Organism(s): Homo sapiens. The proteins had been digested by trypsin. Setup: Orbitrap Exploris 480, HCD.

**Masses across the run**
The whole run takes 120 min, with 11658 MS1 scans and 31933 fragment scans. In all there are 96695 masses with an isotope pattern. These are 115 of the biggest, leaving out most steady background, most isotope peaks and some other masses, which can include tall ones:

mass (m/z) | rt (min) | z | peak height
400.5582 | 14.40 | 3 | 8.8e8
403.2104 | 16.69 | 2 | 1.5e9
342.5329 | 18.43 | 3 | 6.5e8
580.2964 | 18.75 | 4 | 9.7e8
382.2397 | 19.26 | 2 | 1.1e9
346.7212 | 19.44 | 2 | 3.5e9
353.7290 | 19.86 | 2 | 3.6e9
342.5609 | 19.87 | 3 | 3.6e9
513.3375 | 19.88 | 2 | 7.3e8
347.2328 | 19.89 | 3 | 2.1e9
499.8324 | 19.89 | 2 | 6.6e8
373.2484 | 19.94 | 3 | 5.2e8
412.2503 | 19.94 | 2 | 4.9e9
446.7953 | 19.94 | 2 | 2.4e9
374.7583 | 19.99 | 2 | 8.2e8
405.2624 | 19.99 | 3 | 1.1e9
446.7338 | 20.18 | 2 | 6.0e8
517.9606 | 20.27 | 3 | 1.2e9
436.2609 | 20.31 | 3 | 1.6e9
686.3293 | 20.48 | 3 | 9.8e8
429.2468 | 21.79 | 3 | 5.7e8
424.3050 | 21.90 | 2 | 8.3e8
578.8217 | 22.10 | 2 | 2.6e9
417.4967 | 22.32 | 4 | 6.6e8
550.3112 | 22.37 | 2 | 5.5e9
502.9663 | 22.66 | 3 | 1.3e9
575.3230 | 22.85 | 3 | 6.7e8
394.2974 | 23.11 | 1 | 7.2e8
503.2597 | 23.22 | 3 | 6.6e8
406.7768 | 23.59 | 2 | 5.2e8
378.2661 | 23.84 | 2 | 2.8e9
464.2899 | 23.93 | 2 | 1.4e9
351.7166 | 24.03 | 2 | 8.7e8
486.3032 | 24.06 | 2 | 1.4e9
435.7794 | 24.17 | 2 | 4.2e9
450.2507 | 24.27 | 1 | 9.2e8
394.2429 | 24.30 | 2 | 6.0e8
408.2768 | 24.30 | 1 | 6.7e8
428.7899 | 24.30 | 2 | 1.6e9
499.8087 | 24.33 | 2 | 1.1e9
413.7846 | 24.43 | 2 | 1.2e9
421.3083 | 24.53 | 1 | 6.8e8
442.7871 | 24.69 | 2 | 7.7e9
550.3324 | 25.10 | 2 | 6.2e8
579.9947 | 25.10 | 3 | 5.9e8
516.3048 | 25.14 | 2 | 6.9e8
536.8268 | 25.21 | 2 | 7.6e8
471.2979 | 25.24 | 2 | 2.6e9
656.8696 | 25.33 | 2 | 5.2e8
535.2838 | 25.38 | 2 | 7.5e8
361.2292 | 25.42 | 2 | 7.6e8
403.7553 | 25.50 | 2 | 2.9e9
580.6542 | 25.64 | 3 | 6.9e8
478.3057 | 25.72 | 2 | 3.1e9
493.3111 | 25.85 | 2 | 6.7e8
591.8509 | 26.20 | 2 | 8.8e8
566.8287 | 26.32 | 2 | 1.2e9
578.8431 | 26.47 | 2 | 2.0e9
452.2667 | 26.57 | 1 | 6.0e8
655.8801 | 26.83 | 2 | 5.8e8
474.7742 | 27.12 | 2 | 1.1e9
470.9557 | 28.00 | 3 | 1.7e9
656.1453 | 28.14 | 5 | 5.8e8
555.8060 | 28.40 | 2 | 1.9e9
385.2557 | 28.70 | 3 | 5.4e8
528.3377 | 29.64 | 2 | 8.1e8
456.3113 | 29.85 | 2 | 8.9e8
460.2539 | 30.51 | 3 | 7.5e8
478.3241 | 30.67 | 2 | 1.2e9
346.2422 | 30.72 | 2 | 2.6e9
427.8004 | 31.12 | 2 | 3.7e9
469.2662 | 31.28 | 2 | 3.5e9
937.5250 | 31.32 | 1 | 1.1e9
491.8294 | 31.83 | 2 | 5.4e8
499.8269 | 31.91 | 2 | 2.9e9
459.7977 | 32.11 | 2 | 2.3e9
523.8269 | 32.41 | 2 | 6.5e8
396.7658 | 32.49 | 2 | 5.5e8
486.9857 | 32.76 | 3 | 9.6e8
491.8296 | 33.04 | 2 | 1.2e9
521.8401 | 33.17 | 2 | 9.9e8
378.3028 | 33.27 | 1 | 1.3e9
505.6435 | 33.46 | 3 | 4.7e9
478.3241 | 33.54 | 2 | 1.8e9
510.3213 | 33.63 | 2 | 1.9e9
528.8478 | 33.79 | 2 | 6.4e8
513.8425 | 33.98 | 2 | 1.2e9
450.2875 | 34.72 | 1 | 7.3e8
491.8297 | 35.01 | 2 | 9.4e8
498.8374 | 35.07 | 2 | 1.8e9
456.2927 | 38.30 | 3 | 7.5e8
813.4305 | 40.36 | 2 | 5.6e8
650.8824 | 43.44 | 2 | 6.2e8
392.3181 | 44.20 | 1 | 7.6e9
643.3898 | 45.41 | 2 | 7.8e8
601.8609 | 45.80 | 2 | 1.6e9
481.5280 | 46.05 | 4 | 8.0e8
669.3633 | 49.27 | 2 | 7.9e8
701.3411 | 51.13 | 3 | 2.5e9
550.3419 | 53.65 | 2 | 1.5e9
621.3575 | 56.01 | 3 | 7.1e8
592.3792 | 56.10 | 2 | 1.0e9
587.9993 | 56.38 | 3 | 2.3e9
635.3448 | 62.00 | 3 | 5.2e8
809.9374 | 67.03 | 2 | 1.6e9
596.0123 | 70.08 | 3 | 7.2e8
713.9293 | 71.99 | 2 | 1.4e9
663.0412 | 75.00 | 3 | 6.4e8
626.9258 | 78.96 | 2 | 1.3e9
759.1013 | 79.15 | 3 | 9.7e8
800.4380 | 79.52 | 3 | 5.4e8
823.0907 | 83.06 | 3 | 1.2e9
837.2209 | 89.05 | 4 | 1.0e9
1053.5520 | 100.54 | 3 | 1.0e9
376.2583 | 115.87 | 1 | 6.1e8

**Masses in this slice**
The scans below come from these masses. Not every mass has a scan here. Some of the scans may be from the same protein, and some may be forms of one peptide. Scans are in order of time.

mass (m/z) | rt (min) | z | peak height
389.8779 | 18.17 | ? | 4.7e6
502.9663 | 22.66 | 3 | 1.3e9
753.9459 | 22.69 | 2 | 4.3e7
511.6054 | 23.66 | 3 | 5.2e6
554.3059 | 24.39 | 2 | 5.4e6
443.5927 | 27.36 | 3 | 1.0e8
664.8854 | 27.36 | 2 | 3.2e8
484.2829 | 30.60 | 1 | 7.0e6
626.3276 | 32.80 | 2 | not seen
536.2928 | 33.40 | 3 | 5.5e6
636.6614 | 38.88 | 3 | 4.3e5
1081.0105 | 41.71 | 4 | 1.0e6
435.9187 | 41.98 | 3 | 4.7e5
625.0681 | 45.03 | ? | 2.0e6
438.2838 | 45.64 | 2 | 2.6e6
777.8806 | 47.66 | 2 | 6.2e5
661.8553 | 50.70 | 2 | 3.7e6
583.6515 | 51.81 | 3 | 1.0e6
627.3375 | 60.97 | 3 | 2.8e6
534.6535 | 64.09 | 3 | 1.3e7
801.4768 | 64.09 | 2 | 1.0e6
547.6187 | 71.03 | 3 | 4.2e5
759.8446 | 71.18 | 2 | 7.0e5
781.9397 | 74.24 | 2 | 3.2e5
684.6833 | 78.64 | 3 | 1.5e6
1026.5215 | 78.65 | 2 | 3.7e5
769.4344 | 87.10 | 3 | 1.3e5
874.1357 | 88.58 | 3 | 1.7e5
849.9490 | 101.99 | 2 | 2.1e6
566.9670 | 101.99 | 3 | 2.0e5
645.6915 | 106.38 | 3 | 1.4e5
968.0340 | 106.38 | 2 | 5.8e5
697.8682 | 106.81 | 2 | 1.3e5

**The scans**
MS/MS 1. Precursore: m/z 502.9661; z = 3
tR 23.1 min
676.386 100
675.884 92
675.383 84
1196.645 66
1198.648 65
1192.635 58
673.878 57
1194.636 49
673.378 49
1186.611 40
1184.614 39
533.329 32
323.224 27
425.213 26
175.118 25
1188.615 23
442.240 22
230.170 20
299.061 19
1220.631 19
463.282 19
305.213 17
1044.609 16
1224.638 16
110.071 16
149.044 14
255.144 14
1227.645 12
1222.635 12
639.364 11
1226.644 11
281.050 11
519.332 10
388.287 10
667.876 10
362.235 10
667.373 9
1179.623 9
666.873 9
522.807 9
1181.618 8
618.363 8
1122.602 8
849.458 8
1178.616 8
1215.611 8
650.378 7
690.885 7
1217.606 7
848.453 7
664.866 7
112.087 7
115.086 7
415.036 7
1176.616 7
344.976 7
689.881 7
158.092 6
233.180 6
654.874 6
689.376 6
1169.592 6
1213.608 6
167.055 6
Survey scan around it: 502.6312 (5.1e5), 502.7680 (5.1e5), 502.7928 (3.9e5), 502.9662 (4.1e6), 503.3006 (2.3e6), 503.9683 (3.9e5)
Assignments:
  175.118 y1
  1044.609 y7
  522.807 y7^2
  362.235 b1
  463.282 b2
  618.363 b7^2
  158.092 y1-NH3
  255.144 y2-NH3
  112.087 R-NH3 immonium
  305.213 tag ion
Suggested sequence: [TMTpro]-GTPGEK[TMTpro]GPR
Conf.: 90%

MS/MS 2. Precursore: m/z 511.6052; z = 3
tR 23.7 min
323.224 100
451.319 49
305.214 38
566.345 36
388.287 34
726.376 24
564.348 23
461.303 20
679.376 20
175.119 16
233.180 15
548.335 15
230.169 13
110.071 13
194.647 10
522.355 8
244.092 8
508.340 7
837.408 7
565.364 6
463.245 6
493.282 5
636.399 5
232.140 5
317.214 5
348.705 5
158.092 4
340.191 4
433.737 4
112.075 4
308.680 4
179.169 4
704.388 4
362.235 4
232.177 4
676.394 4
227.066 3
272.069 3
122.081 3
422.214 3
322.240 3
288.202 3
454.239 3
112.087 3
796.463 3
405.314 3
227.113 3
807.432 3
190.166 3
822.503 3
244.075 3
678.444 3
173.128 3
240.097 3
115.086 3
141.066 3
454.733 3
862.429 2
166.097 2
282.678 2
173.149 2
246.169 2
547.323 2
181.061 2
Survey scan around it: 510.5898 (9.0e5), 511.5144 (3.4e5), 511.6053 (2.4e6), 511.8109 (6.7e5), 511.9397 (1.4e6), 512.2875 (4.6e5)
Assignments:
  451.319 y1
  566.345 y2
  726.376 y3
  564.348 b2
  282.678 b2^2
  679.376 b3
  340.191 b3^2
  807.432 b4
  548.335 y2-H2O
  837.408 y4-NH3
  547.323 b2-NH3
  676.394 int. K[TMTpro]DQ
  305.214 tag ion
Suggested sequence: MK[TMTpro]DQC[Carbamidomethyl]DK[TMTpro]
Conf.: 95%

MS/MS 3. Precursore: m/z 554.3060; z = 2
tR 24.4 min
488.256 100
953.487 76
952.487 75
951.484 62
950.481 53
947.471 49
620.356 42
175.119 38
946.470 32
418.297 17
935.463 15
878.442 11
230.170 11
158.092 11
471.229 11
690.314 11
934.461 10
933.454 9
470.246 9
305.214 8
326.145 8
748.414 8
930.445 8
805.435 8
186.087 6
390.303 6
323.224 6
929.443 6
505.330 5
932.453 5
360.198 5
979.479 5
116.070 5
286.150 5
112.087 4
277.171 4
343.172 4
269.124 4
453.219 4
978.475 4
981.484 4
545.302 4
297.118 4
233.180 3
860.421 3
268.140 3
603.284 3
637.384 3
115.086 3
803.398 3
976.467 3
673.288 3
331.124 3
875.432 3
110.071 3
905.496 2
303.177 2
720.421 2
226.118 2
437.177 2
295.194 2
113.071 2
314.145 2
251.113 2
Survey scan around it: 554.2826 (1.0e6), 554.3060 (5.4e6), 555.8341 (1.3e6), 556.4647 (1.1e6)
Assignments:
  175.119 y1
  303.177 y2
  360.198 y3
  488.256 y4
  603.284 y5
  690.314 y6
  418.297 b1
  505.330 b2
  620.356 b3
  748.414 b4
  805.435 b5
  158.092 y1-NH3
  286.150 y2-NH3
  343.172 y3-NH3
  470.246 y4-H2O
  471.229 y4-NH3
  673.288 y6-NH3
  390.303 a1
  720.421 a4
  545.302 precursor-H2O^2
  314.145 int. QGQ
  331.124 int. SDQ
  112.087 R-NH3 immonium
  305.214 tag ion
Suggested sequence: [TMTpro]-ISDQGQR
Conf.: 99%

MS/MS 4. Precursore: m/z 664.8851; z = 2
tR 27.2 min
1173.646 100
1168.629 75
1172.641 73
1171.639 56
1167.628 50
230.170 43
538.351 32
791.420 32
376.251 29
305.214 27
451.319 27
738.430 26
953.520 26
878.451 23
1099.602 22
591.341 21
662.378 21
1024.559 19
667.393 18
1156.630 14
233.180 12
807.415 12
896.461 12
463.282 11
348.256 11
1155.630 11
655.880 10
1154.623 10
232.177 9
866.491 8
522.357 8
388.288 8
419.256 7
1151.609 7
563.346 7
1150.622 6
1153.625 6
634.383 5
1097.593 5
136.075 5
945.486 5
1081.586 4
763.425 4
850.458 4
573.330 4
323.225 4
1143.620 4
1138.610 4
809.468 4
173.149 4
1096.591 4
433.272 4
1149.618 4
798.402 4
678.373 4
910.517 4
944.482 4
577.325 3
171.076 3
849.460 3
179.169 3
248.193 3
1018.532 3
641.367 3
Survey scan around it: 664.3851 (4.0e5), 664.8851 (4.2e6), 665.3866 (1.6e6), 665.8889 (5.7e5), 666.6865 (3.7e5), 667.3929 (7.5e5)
Assignments:
  451.319 y1
  522.357 y2
  809.468 y5
  910.517 y6
  419.256 b1
  577.325 b3
  678.373 b4
  807.415 b5
  878.451 b6
  850.458 a6
  655.880 precursor-H2O^2
  305.214 tag ion
Suggested sequence: [TMTpro]-NTGTEAK[TMTpro]
Conf.: 90%

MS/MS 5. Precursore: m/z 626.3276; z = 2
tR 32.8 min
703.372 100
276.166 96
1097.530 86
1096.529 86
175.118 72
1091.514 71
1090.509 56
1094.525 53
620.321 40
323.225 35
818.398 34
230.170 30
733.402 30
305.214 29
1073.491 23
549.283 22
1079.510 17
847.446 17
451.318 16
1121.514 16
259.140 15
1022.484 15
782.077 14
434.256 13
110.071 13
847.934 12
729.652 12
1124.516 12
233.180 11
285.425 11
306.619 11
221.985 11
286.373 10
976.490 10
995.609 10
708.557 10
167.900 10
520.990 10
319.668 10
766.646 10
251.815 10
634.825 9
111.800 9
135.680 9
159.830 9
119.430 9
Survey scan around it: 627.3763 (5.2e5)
Assignments:
  175.118 y1
  276.166 y2
  703.372 y6
  818.398 y7
  434.256 b1
  549.283 b2
  620.321 b3
  733.402 b4
  847.446 b5
  976.490 b6
  259.140 y2-NH3
  305.214 tag ion
Suggested sequence: [TMTpro]-EDALNETR
Conf.: 99%

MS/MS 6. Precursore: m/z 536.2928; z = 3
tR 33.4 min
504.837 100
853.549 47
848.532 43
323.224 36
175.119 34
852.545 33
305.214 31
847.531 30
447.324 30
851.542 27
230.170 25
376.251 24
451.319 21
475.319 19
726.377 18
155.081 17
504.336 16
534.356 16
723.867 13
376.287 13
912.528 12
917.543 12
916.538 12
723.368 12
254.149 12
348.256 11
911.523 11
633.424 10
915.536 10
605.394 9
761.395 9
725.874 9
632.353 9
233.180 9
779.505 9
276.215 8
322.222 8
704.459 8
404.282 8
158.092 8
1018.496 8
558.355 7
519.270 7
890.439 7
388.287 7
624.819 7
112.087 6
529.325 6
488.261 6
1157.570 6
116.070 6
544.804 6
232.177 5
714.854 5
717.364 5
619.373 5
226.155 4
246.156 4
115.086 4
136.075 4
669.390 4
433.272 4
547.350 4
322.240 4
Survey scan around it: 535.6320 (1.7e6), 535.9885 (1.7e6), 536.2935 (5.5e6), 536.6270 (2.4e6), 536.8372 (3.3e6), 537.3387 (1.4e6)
Assignments:
  175.119 y1
  246.156 y2
  519.270 y4
  632.353 y5
  761.395 y6
  890.439 y7
  1018.496 y8
  433.272 b1
  488.261 b5^2
  544.804 b6^2
  624.819 b7^2
  158.092 y1-NH3
  1157.570 y9-NH3
  112.087 R-NH3 immonium
  305.214 tag ion
Suggested sequence: [TMTpro]-QRQEELC[Carbamidomethyl]LAR
Conf.: 90%

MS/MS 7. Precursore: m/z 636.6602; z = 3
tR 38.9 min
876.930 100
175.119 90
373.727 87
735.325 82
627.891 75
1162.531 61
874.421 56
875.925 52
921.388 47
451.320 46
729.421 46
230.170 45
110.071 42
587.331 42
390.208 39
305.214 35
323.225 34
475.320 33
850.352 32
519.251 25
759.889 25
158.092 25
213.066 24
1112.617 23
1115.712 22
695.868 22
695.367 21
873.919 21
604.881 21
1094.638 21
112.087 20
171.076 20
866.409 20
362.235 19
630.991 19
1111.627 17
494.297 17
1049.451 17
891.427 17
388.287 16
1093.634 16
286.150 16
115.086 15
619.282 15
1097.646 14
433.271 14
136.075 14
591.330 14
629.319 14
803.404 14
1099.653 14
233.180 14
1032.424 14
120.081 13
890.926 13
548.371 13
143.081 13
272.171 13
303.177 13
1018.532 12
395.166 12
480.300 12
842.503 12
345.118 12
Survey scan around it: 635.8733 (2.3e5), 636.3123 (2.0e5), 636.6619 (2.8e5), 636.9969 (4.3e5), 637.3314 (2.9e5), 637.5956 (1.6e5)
Assignments:
  175.119 y1
  303.177 y2
  390.208 y3
  519.251 y4
  735.325 y6
  850.352 y7
  921.388 y8
  1049.451 y9
  1162.531 y10
  373.727 b4^2
  494.297 b6^2
  587.331 b8^2
  695.367 b10^2
  759.889 b11^2
  803.404 b12^2
  158.092 y1-NH3
  286.150 y2-NH3
  1032.424 y9-NH3
  729.421 b4-NH3
  842.503 b5-NH3
  630.991 precursor-NH3^3
  112.087 R-NH3 immonium
  305.214 tag ion
  695.868 b10^2 13C
Suggested sequence: [TMTpro]-RLGDLQADSEESQR
Conf.: 99%

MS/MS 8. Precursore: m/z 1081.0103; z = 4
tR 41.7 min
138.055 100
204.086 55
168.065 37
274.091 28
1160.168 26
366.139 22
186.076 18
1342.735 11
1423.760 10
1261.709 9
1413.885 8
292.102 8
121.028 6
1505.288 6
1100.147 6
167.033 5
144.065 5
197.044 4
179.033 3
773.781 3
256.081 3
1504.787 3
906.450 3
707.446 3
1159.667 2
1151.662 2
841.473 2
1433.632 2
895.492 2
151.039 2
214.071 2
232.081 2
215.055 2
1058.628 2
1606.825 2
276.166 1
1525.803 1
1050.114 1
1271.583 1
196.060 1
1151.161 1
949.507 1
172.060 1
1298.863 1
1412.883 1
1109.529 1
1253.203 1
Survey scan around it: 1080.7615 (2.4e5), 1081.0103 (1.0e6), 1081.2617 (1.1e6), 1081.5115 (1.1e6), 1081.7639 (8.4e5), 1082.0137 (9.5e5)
Assignments:
  276.166 y2
  1298.863 b3
  1413.885 b4
  707.446 b4^2
  138.055 oxonium HexNAc fragment
  144.065 oxonium HexNAc fragment
  168.065 oxonium HexNAc-2H2O
  186.076 oxonium HexNAc-H2O
  204.086 oxonium HexNAc
  274.091 oxonium NeuAc-H2O
  292.102 oxonium NeuAc
  366.139 oxonium HexHexNAc
  773.781 Y1^3
  841.473 Y2^3
  895.492 Y3^3
  949.507 Y4^3
  1058.628 Y0^2
  1160.168 Y1^2
  1261.709 Y2^2
  1342.735 Y3^2
  1423.760 Y4^2
  1504.787 Y5^2
  1505.288 Y5^2 13C
Suggested sequence: [TMTpro]-K[TMTpro]K[TMTpro]EDALN[Glycan:HexNAc4Hex5NeuAc2]ETR
Conf.: 90%

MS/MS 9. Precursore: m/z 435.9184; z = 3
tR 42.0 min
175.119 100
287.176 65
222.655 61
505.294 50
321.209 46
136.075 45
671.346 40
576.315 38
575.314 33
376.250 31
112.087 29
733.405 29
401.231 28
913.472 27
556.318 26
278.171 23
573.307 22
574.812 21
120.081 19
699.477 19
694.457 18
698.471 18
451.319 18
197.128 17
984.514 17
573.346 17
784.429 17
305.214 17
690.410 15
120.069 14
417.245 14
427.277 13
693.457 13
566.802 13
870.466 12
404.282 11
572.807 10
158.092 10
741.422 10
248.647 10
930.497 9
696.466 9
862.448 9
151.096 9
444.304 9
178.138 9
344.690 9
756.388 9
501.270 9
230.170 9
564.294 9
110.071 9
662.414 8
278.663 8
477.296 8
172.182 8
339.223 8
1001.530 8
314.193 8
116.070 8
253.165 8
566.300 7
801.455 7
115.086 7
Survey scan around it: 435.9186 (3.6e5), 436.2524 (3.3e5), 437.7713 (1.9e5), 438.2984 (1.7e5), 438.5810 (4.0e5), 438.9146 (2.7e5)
Assignments:
  175.119 y1
  444.304 y3
  222.655 y3^2
  573.346 y4
  287.176 y4^2
  344.690 y5^2
  801.455 y6
  401.231 y6^2
  930.497 y7
  376.250 b1
  505.294 b2
  733.405 b4
  862.448 b5
  158.092 y1-NH3
  314.193 y2-NH3
  427.277 y3-NH3
  556.318 y4-NH3
  278.171 y4-H2O^2
  278.663 y4-NH3^2
  671.346 y5-NH3
  784.429 y6-NH3
  913.472 y7-NH3
  477.296 a2
  112.087 R-NH3 immonium
  305.214 tag ion
Suggested sequence: [TMTpro]-AELDELRR
Conf.: 99%

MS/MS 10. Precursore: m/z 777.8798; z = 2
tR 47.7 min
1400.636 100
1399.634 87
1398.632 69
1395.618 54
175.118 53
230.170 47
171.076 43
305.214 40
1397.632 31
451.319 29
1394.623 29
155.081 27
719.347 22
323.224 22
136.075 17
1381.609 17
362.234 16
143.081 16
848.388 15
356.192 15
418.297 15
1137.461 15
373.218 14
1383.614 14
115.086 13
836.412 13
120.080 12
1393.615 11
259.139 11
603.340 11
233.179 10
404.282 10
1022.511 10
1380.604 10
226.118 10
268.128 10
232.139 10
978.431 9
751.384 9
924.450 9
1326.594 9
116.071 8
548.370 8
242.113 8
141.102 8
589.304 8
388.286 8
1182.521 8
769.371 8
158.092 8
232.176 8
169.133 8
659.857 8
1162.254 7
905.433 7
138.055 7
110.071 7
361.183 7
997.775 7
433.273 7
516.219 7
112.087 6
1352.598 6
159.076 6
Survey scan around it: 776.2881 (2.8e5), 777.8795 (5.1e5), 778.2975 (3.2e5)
Assignments:
  175.118 y1
  373.218 y3
  719.347 y6
  848.388 y7
  1137.461 y9
  418.297 b1
  836.412 b4
  1022.511 b6
  158.092 y1-NH3
  259.139 y2-NH3
  356.192 y3-NH3
  516.219 y4-NH3
  905.433 b5-H2O
  769.371 precursor-NH3^2
  112.087 R-NH3 immonium
  305.214 tag ion
Suggested sequence: [TMTpro]-LC[Carbamidomethyl]EESVC[Carbamidomethyl]PTR
Conf.: 99%

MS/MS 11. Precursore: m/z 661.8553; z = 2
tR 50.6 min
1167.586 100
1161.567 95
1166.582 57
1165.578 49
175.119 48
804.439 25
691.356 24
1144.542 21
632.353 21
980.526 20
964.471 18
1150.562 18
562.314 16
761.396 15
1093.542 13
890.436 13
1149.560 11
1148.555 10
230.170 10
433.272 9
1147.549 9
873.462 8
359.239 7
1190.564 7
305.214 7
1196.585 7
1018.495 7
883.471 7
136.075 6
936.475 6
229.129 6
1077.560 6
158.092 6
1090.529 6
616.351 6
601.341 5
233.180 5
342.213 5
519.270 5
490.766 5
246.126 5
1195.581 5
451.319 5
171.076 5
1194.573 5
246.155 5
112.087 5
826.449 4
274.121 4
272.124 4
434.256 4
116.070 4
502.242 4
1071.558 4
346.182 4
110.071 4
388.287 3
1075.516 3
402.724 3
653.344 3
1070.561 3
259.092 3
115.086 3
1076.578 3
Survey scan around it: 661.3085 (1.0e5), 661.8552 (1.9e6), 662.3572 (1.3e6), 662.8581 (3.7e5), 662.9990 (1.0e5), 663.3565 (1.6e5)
Against scan 6, the neutral mass is about 284.16 Da lighter. Shared peaks include that scan's b1, y1, y2, y4, y5, y6 and y7.
Assignments:
  175.119 y1
  246.155 y2
  359.239 y3
  519.270 y4
  632.353 y5
  761.396 y6
  890.436 y7
  433.272 b1
  562.314 b2
  691.356 b3
  804.439 b4
  964.471 b5
  1077.560 b6
  158.092 y1-NH3
  229.129 y2-NH3
  342.213 y3-NH3
  502.242 y4-NH3
  936.475 a5
  653.344 precursor-NH3^2
  112.087 R-NH3 immonium
  305.214 tag ion
Suggested sequence: [TMTpro]-QEELC[Carbamidomethyl]LAR
Conf.: 99%

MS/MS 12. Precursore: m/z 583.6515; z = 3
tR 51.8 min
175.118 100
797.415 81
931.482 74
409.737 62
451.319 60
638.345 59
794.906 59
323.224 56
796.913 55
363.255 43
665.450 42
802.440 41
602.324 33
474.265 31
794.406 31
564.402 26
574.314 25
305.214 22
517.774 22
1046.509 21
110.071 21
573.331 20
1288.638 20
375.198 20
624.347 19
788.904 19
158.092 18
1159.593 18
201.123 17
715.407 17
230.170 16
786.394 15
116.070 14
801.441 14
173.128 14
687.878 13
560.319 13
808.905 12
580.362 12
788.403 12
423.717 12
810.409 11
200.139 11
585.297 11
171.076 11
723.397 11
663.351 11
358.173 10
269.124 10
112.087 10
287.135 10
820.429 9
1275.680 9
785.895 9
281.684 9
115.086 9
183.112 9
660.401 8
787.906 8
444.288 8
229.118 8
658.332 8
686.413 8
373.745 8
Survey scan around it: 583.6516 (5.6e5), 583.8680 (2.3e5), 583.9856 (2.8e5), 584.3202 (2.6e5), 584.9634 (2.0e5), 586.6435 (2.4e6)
Assignments:
  175.118 y1
  375.198 y3
  474.265 y4
  602.324 y5
  715.407 y6
  802.440 y7
  931.482 y8
  1046.509 y9
  1159.593 y10
  1288.638 y11
  409.737 b4^2
  517.774 b6^2
  574.314 b7^2
  1275.680 b8
  638.345 b8^2
  687.878 b9^2
  723.397 b10^2
  158.092 y1-NH3
  287.135 y2-NH3
  358.173 y3-NH3
  585.297 y5-NH3
  573.331 b2-NH3
  686.413 b3-NH3
  801.441 b4-NH3
  173.128 int. SL-CO
  183.112 int. SL-H2O
  201.123 int. SL
  229.118 int. LD
  112.087 R-NH3 immonium
  305.214 tag ion
Suggested sequence: [TMTpro]-RELDESLQVAER
Conf.: 99%

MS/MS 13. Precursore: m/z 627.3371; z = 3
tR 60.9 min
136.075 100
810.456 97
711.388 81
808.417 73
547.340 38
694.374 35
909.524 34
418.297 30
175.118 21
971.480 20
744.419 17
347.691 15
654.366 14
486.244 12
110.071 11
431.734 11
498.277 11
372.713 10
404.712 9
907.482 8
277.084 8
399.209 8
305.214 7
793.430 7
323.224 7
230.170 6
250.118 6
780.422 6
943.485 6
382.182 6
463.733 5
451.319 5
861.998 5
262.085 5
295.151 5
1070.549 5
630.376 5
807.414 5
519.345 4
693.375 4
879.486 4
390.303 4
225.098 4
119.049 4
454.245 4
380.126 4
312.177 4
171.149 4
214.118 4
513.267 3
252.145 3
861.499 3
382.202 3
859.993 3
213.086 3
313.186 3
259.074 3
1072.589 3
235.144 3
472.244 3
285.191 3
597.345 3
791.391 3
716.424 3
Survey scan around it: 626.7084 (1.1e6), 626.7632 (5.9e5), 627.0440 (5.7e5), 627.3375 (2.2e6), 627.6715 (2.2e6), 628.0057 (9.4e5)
Assignments:
  175.118 y1
  312.177 y2
  399.209 y3
  498.277 y4
  597.345 y5
  654.366 y6
  711.388 y7
  810.456 y8
  909.524 y9
  1072.589 y10
  418.297 b1
  547.340 b2
  694.374 b3
  808.417 b4
  971.480 b5
  1070.549 b6
  295.151 y2-NH3
  382.182 y3-NH3
  693.375 y7-H2O
  793.430 y8-NH3
  630.376 b3-CH4SO
  744.419 b4-CH4SO
  791.391 b4-NH3
  907.482 b5-CH4SO
  390.303 a1
  519.345 a2
  780.422 a4
  943.485 a5
  214.118 int. VGG
  225.098 int. SH
  259.074 int. EM[Oxidation]-H2O
  262.085 int. M[Oxidation]N
  277.084 int. EM[Oxidation]
  313.186 int. VVGG
  110.071 H immonium
  136.075 Y immonium
  305.214 tag ion
Suggested sequence: [TMTpro]-LEM[Oxidation]NYVVGGVVSHR
Conf.: 99%

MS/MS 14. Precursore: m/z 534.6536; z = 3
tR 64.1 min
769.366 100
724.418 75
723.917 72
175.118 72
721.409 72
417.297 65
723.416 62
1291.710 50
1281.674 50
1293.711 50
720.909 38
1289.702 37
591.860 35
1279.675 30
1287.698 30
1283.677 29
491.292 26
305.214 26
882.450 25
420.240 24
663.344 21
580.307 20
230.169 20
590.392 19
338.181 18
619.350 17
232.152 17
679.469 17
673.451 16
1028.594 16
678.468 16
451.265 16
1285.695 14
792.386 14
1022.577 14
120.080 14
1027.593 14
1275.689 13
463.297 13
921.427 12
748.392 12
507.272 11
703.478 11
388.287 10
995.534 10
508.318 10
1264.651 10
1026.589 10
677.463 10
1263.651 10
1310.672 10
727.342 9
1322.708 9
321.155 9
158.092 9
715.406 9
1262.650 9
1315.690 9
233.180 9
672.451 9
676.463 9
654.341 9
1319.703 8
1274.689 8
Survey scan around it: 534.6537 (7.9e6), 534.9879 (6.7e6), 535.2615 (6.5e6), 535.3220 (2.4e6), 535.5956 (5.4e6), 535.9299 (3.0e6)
Assignments:
  175.118 y1
  417.297 y4^2
  591.860 y7^2
  420.240 b1
  507.272 b2
  654.341 b3
  769.366 b4
  882.450 b5
  995.534 b6
  158.092 y1-NH3
  590.392 y2-NH3
  703.478 y3-NH3
  120.080 F immonium
  305.214 tag ion
Suggested sequence: [TMTpro]-DSFDIIK[TMTpro]R
Conf.: 99%

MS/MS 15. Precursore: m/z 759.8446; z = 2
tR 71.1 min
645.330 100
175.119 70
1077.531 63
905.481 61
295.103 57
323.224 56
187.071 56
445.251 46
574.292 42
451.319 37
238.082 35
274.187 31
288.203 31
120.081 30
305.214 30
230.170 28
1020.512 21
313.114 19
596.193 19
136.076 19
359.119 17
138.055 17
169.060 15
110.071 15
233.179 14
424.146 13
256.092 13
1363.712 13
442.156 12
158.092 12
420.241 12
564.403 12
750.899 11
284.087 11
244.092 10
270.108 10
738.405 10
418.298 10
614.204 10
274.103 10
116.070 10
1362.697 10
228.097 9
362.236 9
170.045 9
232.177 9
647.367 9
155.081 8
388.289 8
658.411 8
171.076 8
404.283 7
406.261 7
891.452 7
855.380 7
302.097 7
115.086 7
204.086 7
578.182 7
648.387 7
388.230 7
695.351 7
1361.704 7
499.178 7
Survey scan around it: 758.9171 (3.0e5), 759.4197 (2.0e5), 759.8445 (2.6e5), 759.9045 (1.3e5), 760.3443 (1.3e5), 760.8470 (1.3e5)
Assignments: none made
Suggested sequence: not identified

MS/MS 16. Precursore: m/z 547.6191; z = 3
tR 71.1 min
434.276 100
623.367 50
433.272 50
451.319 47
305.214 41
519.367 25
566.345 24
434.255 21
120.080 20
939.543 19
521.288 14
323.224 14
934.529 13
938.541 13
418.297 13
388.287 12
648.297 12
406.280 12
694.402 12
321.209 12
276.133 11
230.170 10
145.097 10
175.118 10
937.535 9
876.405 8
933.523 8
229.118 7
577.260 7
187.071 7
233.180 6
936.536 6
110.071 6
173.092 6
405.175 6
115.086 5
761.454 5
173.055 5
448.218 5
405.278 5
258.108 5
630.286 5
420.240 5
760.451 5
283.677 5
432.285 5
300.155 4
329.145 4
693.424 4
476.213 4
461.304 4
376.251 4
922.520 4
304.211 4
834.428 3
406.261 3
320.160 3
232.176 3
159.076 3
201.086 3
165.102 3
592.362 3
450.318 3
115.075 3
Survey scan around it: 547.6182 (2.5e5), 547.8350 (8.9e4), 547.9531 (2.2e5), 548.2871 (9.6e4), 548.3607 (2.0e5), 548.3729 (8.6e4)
Assignments:
  451.319 y1
  566.345 y2
  283.677 y2^2
  623.367 y3
  694.402 y4
  173.092 b2
  320.160 b3
  448.218 b4
  577.260 b5
  648.297 b6
  876.405 b8
  630.286 b6-H2O
  145.097 a2
  258.108 int. DAA
  300.155 int. ALD
  329.145 int. QEA
  405.175 int. FQE
  476.213 int. AFQE
  120.080 F immonium
  305.214 tag ion
Suggested sequence: TAFQEALDAAGDK[TMTpro]
Conf.: 99%

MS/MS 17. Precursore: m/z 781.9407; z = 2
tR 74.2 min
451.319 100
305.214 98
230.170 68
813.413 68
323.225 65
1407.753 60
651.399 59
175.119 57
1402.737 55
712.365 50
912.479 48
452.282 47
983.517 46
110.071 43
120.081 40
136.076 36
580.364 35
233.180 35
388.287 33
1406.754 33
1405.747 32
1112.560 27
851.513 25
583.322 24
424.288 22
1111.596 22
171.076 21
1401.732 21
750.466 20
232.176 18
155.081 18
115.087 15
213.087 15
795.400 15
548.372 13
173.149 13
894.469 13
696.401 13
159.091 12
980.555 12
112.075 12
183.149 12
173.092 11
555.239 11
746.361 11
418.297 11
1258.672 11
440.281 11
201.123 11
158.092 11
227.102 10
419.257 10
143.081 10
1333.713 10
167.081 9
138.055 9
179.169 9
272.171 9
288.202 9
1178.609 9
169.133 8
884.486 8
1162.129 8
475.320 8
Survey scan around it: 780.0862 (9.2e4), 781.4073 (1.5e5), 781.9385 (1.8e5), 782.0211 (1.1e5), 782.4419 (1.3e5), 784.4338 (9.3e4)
Assignments:
  451.319 y1
  580.364 y2
  651.399 y3
  750.466 y4
  851.513 y5
  980.555 y6
  1111.596 y7
  452.282 b1
  583.322 b2
  712.365 b3
  813.413 b4
  912.479 b5
  983.517 b6
  1112.560 b7
  795.400 b4-H2O
  894.469 b5-H2O
  424.288 a1
  884.486 a5
  120.081 F immonium
  305.214 tag ion
Suggested sequence: [TMTpro]-FMETVAEK[TMTpro]
Conf.: 99%

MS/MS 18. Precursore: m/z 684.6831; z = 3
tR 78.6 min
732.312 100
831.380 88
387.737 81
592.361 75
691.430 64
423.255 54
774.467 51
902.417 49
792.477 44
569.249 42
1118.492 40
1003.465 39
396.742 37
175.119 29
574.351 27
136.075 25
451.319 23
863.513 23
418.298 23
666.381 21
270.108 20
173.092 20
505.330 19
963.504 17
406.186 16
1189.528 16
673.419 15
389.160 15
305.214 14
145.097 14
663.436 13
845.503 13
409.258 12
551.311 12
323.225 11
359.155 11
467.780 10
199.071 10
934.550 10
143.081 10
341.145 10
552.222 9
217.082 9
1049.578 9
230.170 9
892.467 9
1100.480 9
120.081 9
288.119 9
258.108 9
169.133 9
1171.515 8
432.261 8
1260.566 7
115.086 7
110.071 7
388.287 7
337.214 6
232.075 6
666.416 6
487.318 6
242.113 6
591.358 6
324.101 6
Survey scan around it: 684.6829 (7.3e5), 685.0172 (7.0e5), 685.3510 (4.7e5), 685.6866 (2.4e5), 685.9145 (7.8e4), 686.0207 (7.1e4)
Assignments:
  175.119 y1
  406.186 y3
  569.249 y4
  732.312 y5
  831.380 y6
  902.417 y7
  1003.465 y8
  1118.492 y9
  1189.528 y10
  1260.566 y11
  418.298 b1
  505.330 b2
  592.361 b3
  691.430 b4
  792.477 b5
  863.513 b6
  934.550 b7
  1049.578 b8
  389.160 y3-NH3
  552.222 y4-NH3
  1100.480 y9-H2O
  1171.515 y10-H2O
  487.318 b2-H2O
  574.351 b3-H2O
  673.419 b4-H2O
  774.467 b5-H2O
  845.503 b6-H2O
  663.436 a4
  115.086 int. AA-CO
  143.081 int. AA
  145.097 int. TA-CO
  173.092 int. TA
  199.071 int. DT-H2O
  217.082 int. DT
  232.075 int. C[Carbamidomethyl]A
  258.108 int. AAD
  270.108 int. ADT-H2O
  288.119 int. ADT
  324.101 int. YC[Carbamidomethyl]
  359.155 int. TAAD
  136.075 Y immonium
  305.214 tag ion
Suggested sequence: [TMTpro]-LSSVTAADTAVYYC[Carbamidomethyl]AR
Conf.: 99%

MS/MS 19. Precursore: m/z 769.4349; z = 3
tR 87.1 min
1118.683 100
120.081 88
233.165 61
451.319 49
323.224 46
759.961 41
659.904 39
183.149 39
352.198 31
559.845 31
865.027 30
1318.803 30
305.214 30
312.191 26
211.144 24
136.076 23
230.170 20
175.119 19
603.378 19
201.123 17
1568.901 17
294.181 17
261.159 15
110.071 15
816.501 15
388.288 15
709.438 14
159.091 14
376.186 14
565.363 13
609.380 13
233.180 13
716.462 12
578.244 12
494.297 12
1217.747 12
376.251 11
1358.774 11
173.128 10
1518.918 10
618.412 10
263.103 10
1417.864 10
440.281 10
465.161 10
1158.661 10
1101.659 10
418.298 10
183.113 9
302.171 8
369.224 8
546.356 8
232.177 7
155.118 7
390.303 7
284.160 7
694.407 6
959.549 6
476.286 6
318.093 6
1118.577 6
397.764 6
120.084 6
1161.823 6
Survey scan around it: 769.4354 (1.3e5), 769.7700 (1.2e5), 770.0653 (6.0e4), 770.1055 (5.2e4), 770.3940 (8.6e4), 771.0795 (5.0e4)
Assignments:
  451.319 y1
  1118.683 y7
  559.845 y7^2
  1217.747 y8
  609.380 y8^2
  1318.803 y9
  659.904 y9^2
  1417.864 y10
  709.438 y10^2
  1518.918 y11
  759.961 y11^2
  816.501 y12^2
  865.027 y13^2
  261.159 b2
  376.186 b3
  578.244 b5
  1101.659 y7-NH3
  233.165 a2
  173.128 int. TV-CO
  183.113 int. TV-H2O
  183.149 int. PI-CO
  201.123 int. TV
  211.144 int. PI
  263.103 int. FD
  284.160 int. TVT-H2O
  294.181 int. PIT-H2O
  302.171 int. TVT
  312.191 int. PIT
  318.093 int. DSD
  465.161 int. FDSD
  120.081 F immonium
  305.214 tag ion
Suggested sequence: LFDSDPITVTVPVEVSRK[TMTpro]
Conf.: 99%

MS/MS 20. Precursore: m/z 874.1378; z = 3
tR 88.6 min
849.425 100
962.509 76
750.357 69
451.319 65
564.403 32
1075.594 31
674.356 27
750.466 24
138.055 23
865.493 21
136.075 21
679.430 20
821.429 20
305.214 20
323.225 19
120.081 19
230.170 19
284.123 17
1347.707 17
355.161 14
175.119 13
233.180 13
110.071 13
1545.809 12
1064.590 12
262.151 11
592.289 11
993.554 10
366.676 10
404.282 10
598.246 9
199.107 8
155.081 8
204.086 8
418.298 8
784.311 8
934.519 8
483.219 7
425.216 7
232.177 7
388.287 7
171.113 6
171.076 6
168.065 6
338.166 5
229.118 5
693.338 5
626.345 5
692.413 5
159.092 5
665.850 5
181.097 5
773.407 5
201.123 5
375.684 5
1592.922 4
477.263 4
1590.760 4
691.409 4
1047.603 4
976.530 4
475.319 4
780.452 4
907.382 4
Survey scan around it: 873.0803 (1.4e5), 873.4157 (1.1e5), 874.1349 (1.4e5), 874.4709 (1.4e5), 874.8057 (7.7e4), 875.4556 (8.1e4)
Assignments:
  451.319 y1
  564.403 y2
  679.430 y3
  750.466 y4
  865.493 y5
  993.554 y6
  1064.590 y7
  1347.707 y10
  674.356 y10^2
  1545.809 y12
  773.407 y12^2
  477.263 b2
  592.289 b3
  693.338 b4
  750.357 b5
  849.425 b6
  962.509 b7
  1075.594 b8
  976.530 y6-NH3
  821.429 y13-NH3^2
  934.519 a7
  1047.603 a8
  155.081 int. PG
  171.113 int. PT-CO
  181.097 int. PT-H2O
  199.107 int. PT
  201.123 int. DL-CO
  229.118 int. DL
  284.123 int. PGE
  355.161 int. PGEA
  483.219 int. PGEAQ
  598.246 int. PGEAQD
  305.214 tag ion
Suggested sequence: [TMTpro]-GDDTGVLLPTPGEAQDADLK[TMTpro]
Conf.: 99%

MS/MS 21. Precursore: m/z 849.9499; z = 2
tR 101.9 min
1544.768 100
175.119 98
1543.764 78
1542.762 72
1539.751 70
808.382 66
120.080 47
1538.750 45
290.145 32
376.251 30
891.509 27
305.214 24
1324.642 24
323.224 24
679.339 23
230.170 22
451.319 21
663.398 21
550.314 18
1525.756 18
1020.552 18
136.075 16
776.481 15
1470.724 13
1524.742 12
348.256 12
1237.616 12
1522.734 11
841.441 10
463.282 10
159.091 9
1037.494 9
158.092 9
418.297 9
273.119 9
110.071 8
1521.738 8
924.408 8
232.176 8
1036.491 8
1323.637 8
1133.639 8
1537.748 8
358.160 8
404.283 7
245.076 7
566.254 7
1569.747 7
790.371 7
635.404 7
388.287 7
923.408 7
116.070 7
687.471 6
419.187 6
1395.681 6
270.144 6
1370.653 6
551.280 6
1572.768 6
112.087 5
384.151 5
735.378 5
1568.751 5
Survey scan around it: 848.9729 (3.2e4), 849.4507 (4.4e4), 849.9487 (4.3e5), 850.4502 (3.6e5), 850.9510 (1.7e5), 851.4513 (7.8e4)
Assignments:
  175.119 y1
  290.145 y2
  419.187 y3
  566.254 y4
  679.339 y5
  808.382 y6
  923.408 y7
  1036.491 y8
  1323.637 y11
  376.251 b1
  463.282 b2
  550.314 b3
  663.398 b4
  776.481 b5
  891.509 b6
  1020.552 b7
  1133.639 b8
  158.092 y1-NH3
  273.119 y2-NH3
  790.371 y6-H2O
  348.256 a1
  635.404 a4
  245.076 int. DE
  358.160 int. IDE
  112.087 R-NH3 immonium
  120.080 F immonium
  305.214 tag ion
  1037.494 y8 13C
Suggested sequence: [TMTpro]-ASSIIDELFQ[Deamidated]DR
Conf.: 90%

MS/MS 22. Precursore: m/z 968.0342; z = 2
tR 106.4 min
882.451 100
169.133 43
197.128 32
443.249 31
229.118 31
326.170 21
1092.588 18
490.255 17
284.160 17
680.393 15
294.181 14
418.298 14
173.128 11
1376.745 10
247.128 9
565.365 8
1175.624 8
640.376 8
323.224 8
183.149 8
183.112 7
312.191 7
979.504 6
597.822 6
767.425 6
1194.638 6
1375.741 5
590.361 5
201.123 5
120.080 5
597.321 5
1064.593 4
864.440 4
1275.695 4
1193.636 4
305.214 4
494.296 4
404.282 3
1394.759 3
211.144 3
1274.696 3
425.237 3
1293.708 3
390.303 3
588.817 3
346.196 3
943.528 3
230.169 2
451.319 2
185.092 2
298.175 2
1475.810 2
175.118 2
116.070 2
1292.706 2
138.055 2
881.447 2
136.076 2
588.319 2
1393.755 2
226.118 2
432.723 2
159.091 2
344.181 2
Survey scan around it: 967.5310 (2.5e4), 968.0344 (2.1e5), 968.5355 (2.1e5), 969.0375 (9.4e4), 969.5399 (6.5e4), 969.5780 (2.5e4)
Assignments:
  247.128 y2
  346.196 y3
  443.249 y4
  418.298 b1
  565.365 b2
  680.393 b3
  767.425 b4
  882.451 b5
  979.504 b6
  1092.588 b7
  1193.636 b8
  1292.706 b9
  1393.755 b10
  229.118 y2-H2O
  425.237 y4-H2O
  864.440 b5-H2O
  1175.624 b8-H2O
  1274.696 b9-H2O
  1375.741 b10-H2O
  390.303 a1
  1064.593 a7
  169.133 int. VP-CO
  173.128 int. TV-CO
  183.112 int. TV-H2O
  183.149 int. PI-CO
  197.128 int. VP
  201.123 int. TV
  211.144 int. PI
  294.181 int. PIT-H2O
  298.175 int. TVP
  312.191 int. PIT
  326.170 int. DPI
  120.080 F immonium
  305.214 tag ion
  1194.638 b8 13C
  1275.695 b9-H2O 13C
  1293.708 b9 13C
  1394.759 b10 13C
Suggested sequence: [TMTpro]-LFDSDPITVTVPVEV
Conf.: 99%

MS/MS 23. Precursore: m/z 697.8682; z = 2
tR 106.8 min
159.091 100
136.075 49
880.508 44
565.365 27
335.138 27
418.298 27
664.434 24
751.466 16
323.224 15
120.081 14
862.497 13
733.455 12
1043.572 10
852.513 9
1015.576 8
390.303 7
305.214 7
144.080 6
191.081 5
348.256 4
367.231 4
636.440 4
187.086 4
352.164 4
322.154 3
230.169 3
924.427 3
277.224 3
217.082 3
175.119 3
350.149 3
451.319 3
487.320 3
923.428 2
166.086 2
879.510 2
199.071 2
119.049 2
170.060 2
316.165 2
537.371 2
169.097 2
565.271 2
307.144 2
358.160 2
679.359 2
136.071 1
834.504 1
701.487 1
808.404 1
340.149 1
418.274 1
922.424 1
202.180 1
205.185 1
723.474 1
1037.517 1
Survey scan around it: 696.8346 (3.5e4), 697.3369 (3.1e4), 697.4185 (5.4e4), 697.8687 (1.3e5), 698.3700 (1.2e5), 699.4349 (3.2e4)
Assignments:
  166.086 y1
  352.164 y2
  418.298 b1
  565.365 b2
  664.434 b3
  751.466 b4
  880.508 b5
  1043.572 b6
  733.455 b4-H2O
  862.497 b5-H2O
  390.303 a1
  537.371 a2
  636.440 a3
  723.474 a4
  852.513 a5
  1015.576 a6
  199.071 int. SE-H2O
  217.082 int. SE
  322.154 int. YW-CO
  350.149 int. YW
  120.081 F immonium
  136.075 Y immonium
  159.091 W immonium
  305.214 tag ion
Suggested sequence: [TMTpro]-IFVSEYWF
Conf.: 99%

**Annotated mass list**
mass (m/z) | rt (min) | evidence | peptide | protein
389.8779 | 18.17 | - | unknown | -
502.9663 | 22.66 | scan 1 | [TMTpro]-GTPGEK[TMTpro]GPR | COL16A1
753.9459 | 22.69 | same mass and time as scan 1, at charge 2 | [TMTpro]-GTPGEK[TMTpro]GPR | COL16A1
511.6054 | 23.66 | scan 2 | MK[TMTpro]DQC[Carbamidomethyl]DK[TMTpro] | CLU
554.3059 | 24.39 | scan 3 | [TMTpro]-ISDQGQR | HIP1
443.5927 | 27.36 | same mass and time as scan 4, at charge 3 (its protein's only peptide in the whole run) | [TMTpro]-NTGTEAK[TMTpro] | NOMO1 (or a close relative) (rests on one peptide)
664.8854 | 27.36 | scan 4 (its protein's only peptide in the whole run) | [TMTpro]-NTGTEAK[TMTpro] | NOMO1 (or a close relative) (rests on one peptide)
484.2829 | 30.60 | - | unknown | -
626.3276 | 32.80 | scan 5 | [TMTpro]-EDALNETR | CLU
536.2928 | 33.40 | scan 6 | [TMTpro]-QRQEELC[Carbamidomethyl]LAR | RBP4
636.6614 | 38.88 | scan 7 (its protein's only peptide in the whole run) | [TMTpro]-RLGDLQADSEESQR | MYO18A (rests on one peptide)
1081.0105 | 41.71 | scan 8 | [TMTpro]-K[TMTpro]K[TMTpro]EDALN[Glycan:HexNAc4Hex5NeuAc2]ETR | CLU
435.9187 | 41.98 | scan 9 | [TMTpro]-AELDELRR | HIP1
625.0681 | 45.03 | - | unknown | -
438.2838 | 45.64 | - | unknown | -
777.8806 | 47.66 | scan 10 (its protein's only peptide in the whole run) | [TMTpro]-LC[Carbamidomethyl]EESVC[Carbamidomethyl]PTR | COL21A1 (rests on one peptide)
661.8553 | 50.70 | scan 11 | [TMTpro]-QEELC[Carbamidomethyl]LAR | RBP4
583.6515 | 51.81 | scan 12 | [TMTpro]-RELDESLQVAER | CLU
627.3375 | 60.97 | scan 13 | [TMTpro]-LEM[Oxidation]NYVVGGVVSHR | FBLN1
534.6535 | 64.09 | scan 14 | [TMTpro]-DSFDIIK[TMTpro]R | FBLN1
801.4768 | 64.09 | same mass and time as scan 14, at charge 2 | [TMTpro]-DSFDIIK[TMTpro]R | FBLN1
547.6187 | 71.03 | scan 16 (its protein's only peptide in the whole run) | TAFQEALDAAGDK[TMTpro] | TXN (rests on one peptide)
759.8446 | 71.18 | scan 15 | unknown | -
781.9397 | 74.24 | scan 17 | [TMTpro]-FMETVAEK[TMTpro] | CLU
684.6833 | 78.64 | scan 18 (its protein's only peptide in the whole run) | [TMTpro]-LSSVTAADTAVYYC[Carbamidomethyl]AR | IGHV4-4 (or a close relative) (rests on one peptide)
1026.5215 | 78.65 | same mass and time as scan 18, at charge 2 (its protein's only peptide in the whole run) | [TMTpro]-LSSVTAADTAVYYC[Carbamidomethyl]AR | IGHV4-4 (or a close relative) (rests on one peptide)
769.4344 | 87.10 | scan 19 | LFDSDPITVTVPVEVSRK[TMTpro] | CLU
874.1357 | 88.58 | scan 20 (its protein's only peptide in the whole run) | [TMTpro]-GDDTGVLLPTPGEAQDADLK[TMTpro] | FCGRT (rests on one peptide)
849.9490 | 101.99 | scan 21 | [TMTpro]-ASSIIDELFQ[Deamidated]DR | CLU
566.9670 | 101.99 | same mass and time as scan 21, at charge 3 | [TMTpro]-ASSIIDELFQ[Deamidated]DR | CLU
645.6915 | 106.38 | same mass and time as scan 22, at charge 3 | [TMTpro]-LFDSDPITVTVPVEV | CLU
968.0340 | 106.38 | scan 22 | [TMTpro]-LFDSDPITVTVPVEV | CLU
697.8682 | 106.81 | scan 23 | [TMTpro]-IFVSEYWF | FBLN1

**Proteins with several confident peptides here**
- Scans 2, 5, 8, 12, 17, 19, 21 and 22: 8 peptides of Clusterin (CLU, P10909). These scans cover residues 80-89, 183-194, 298-304, 325-336, 409-426 and 430-437 of its 449 residues.
- Scans 3 and 9: 2 peptides of Huntingtin-interacting protein 1 (HIP1, O00291). These scans cover residues 435-442 and 520-526 of its 1037 residues.
- Scans 6 and 11: 2 peptides of Retinol-binding protein 4 (RBP4, P02753). These scans cover residues 172-181 of its 201 residues.
- Scans 13, 14 and 23: 3 peptides of Fibulin-1 (FBLN1, P23142). These scans cover residues 643-650, 676-689 and 696-703 of its 703 residues.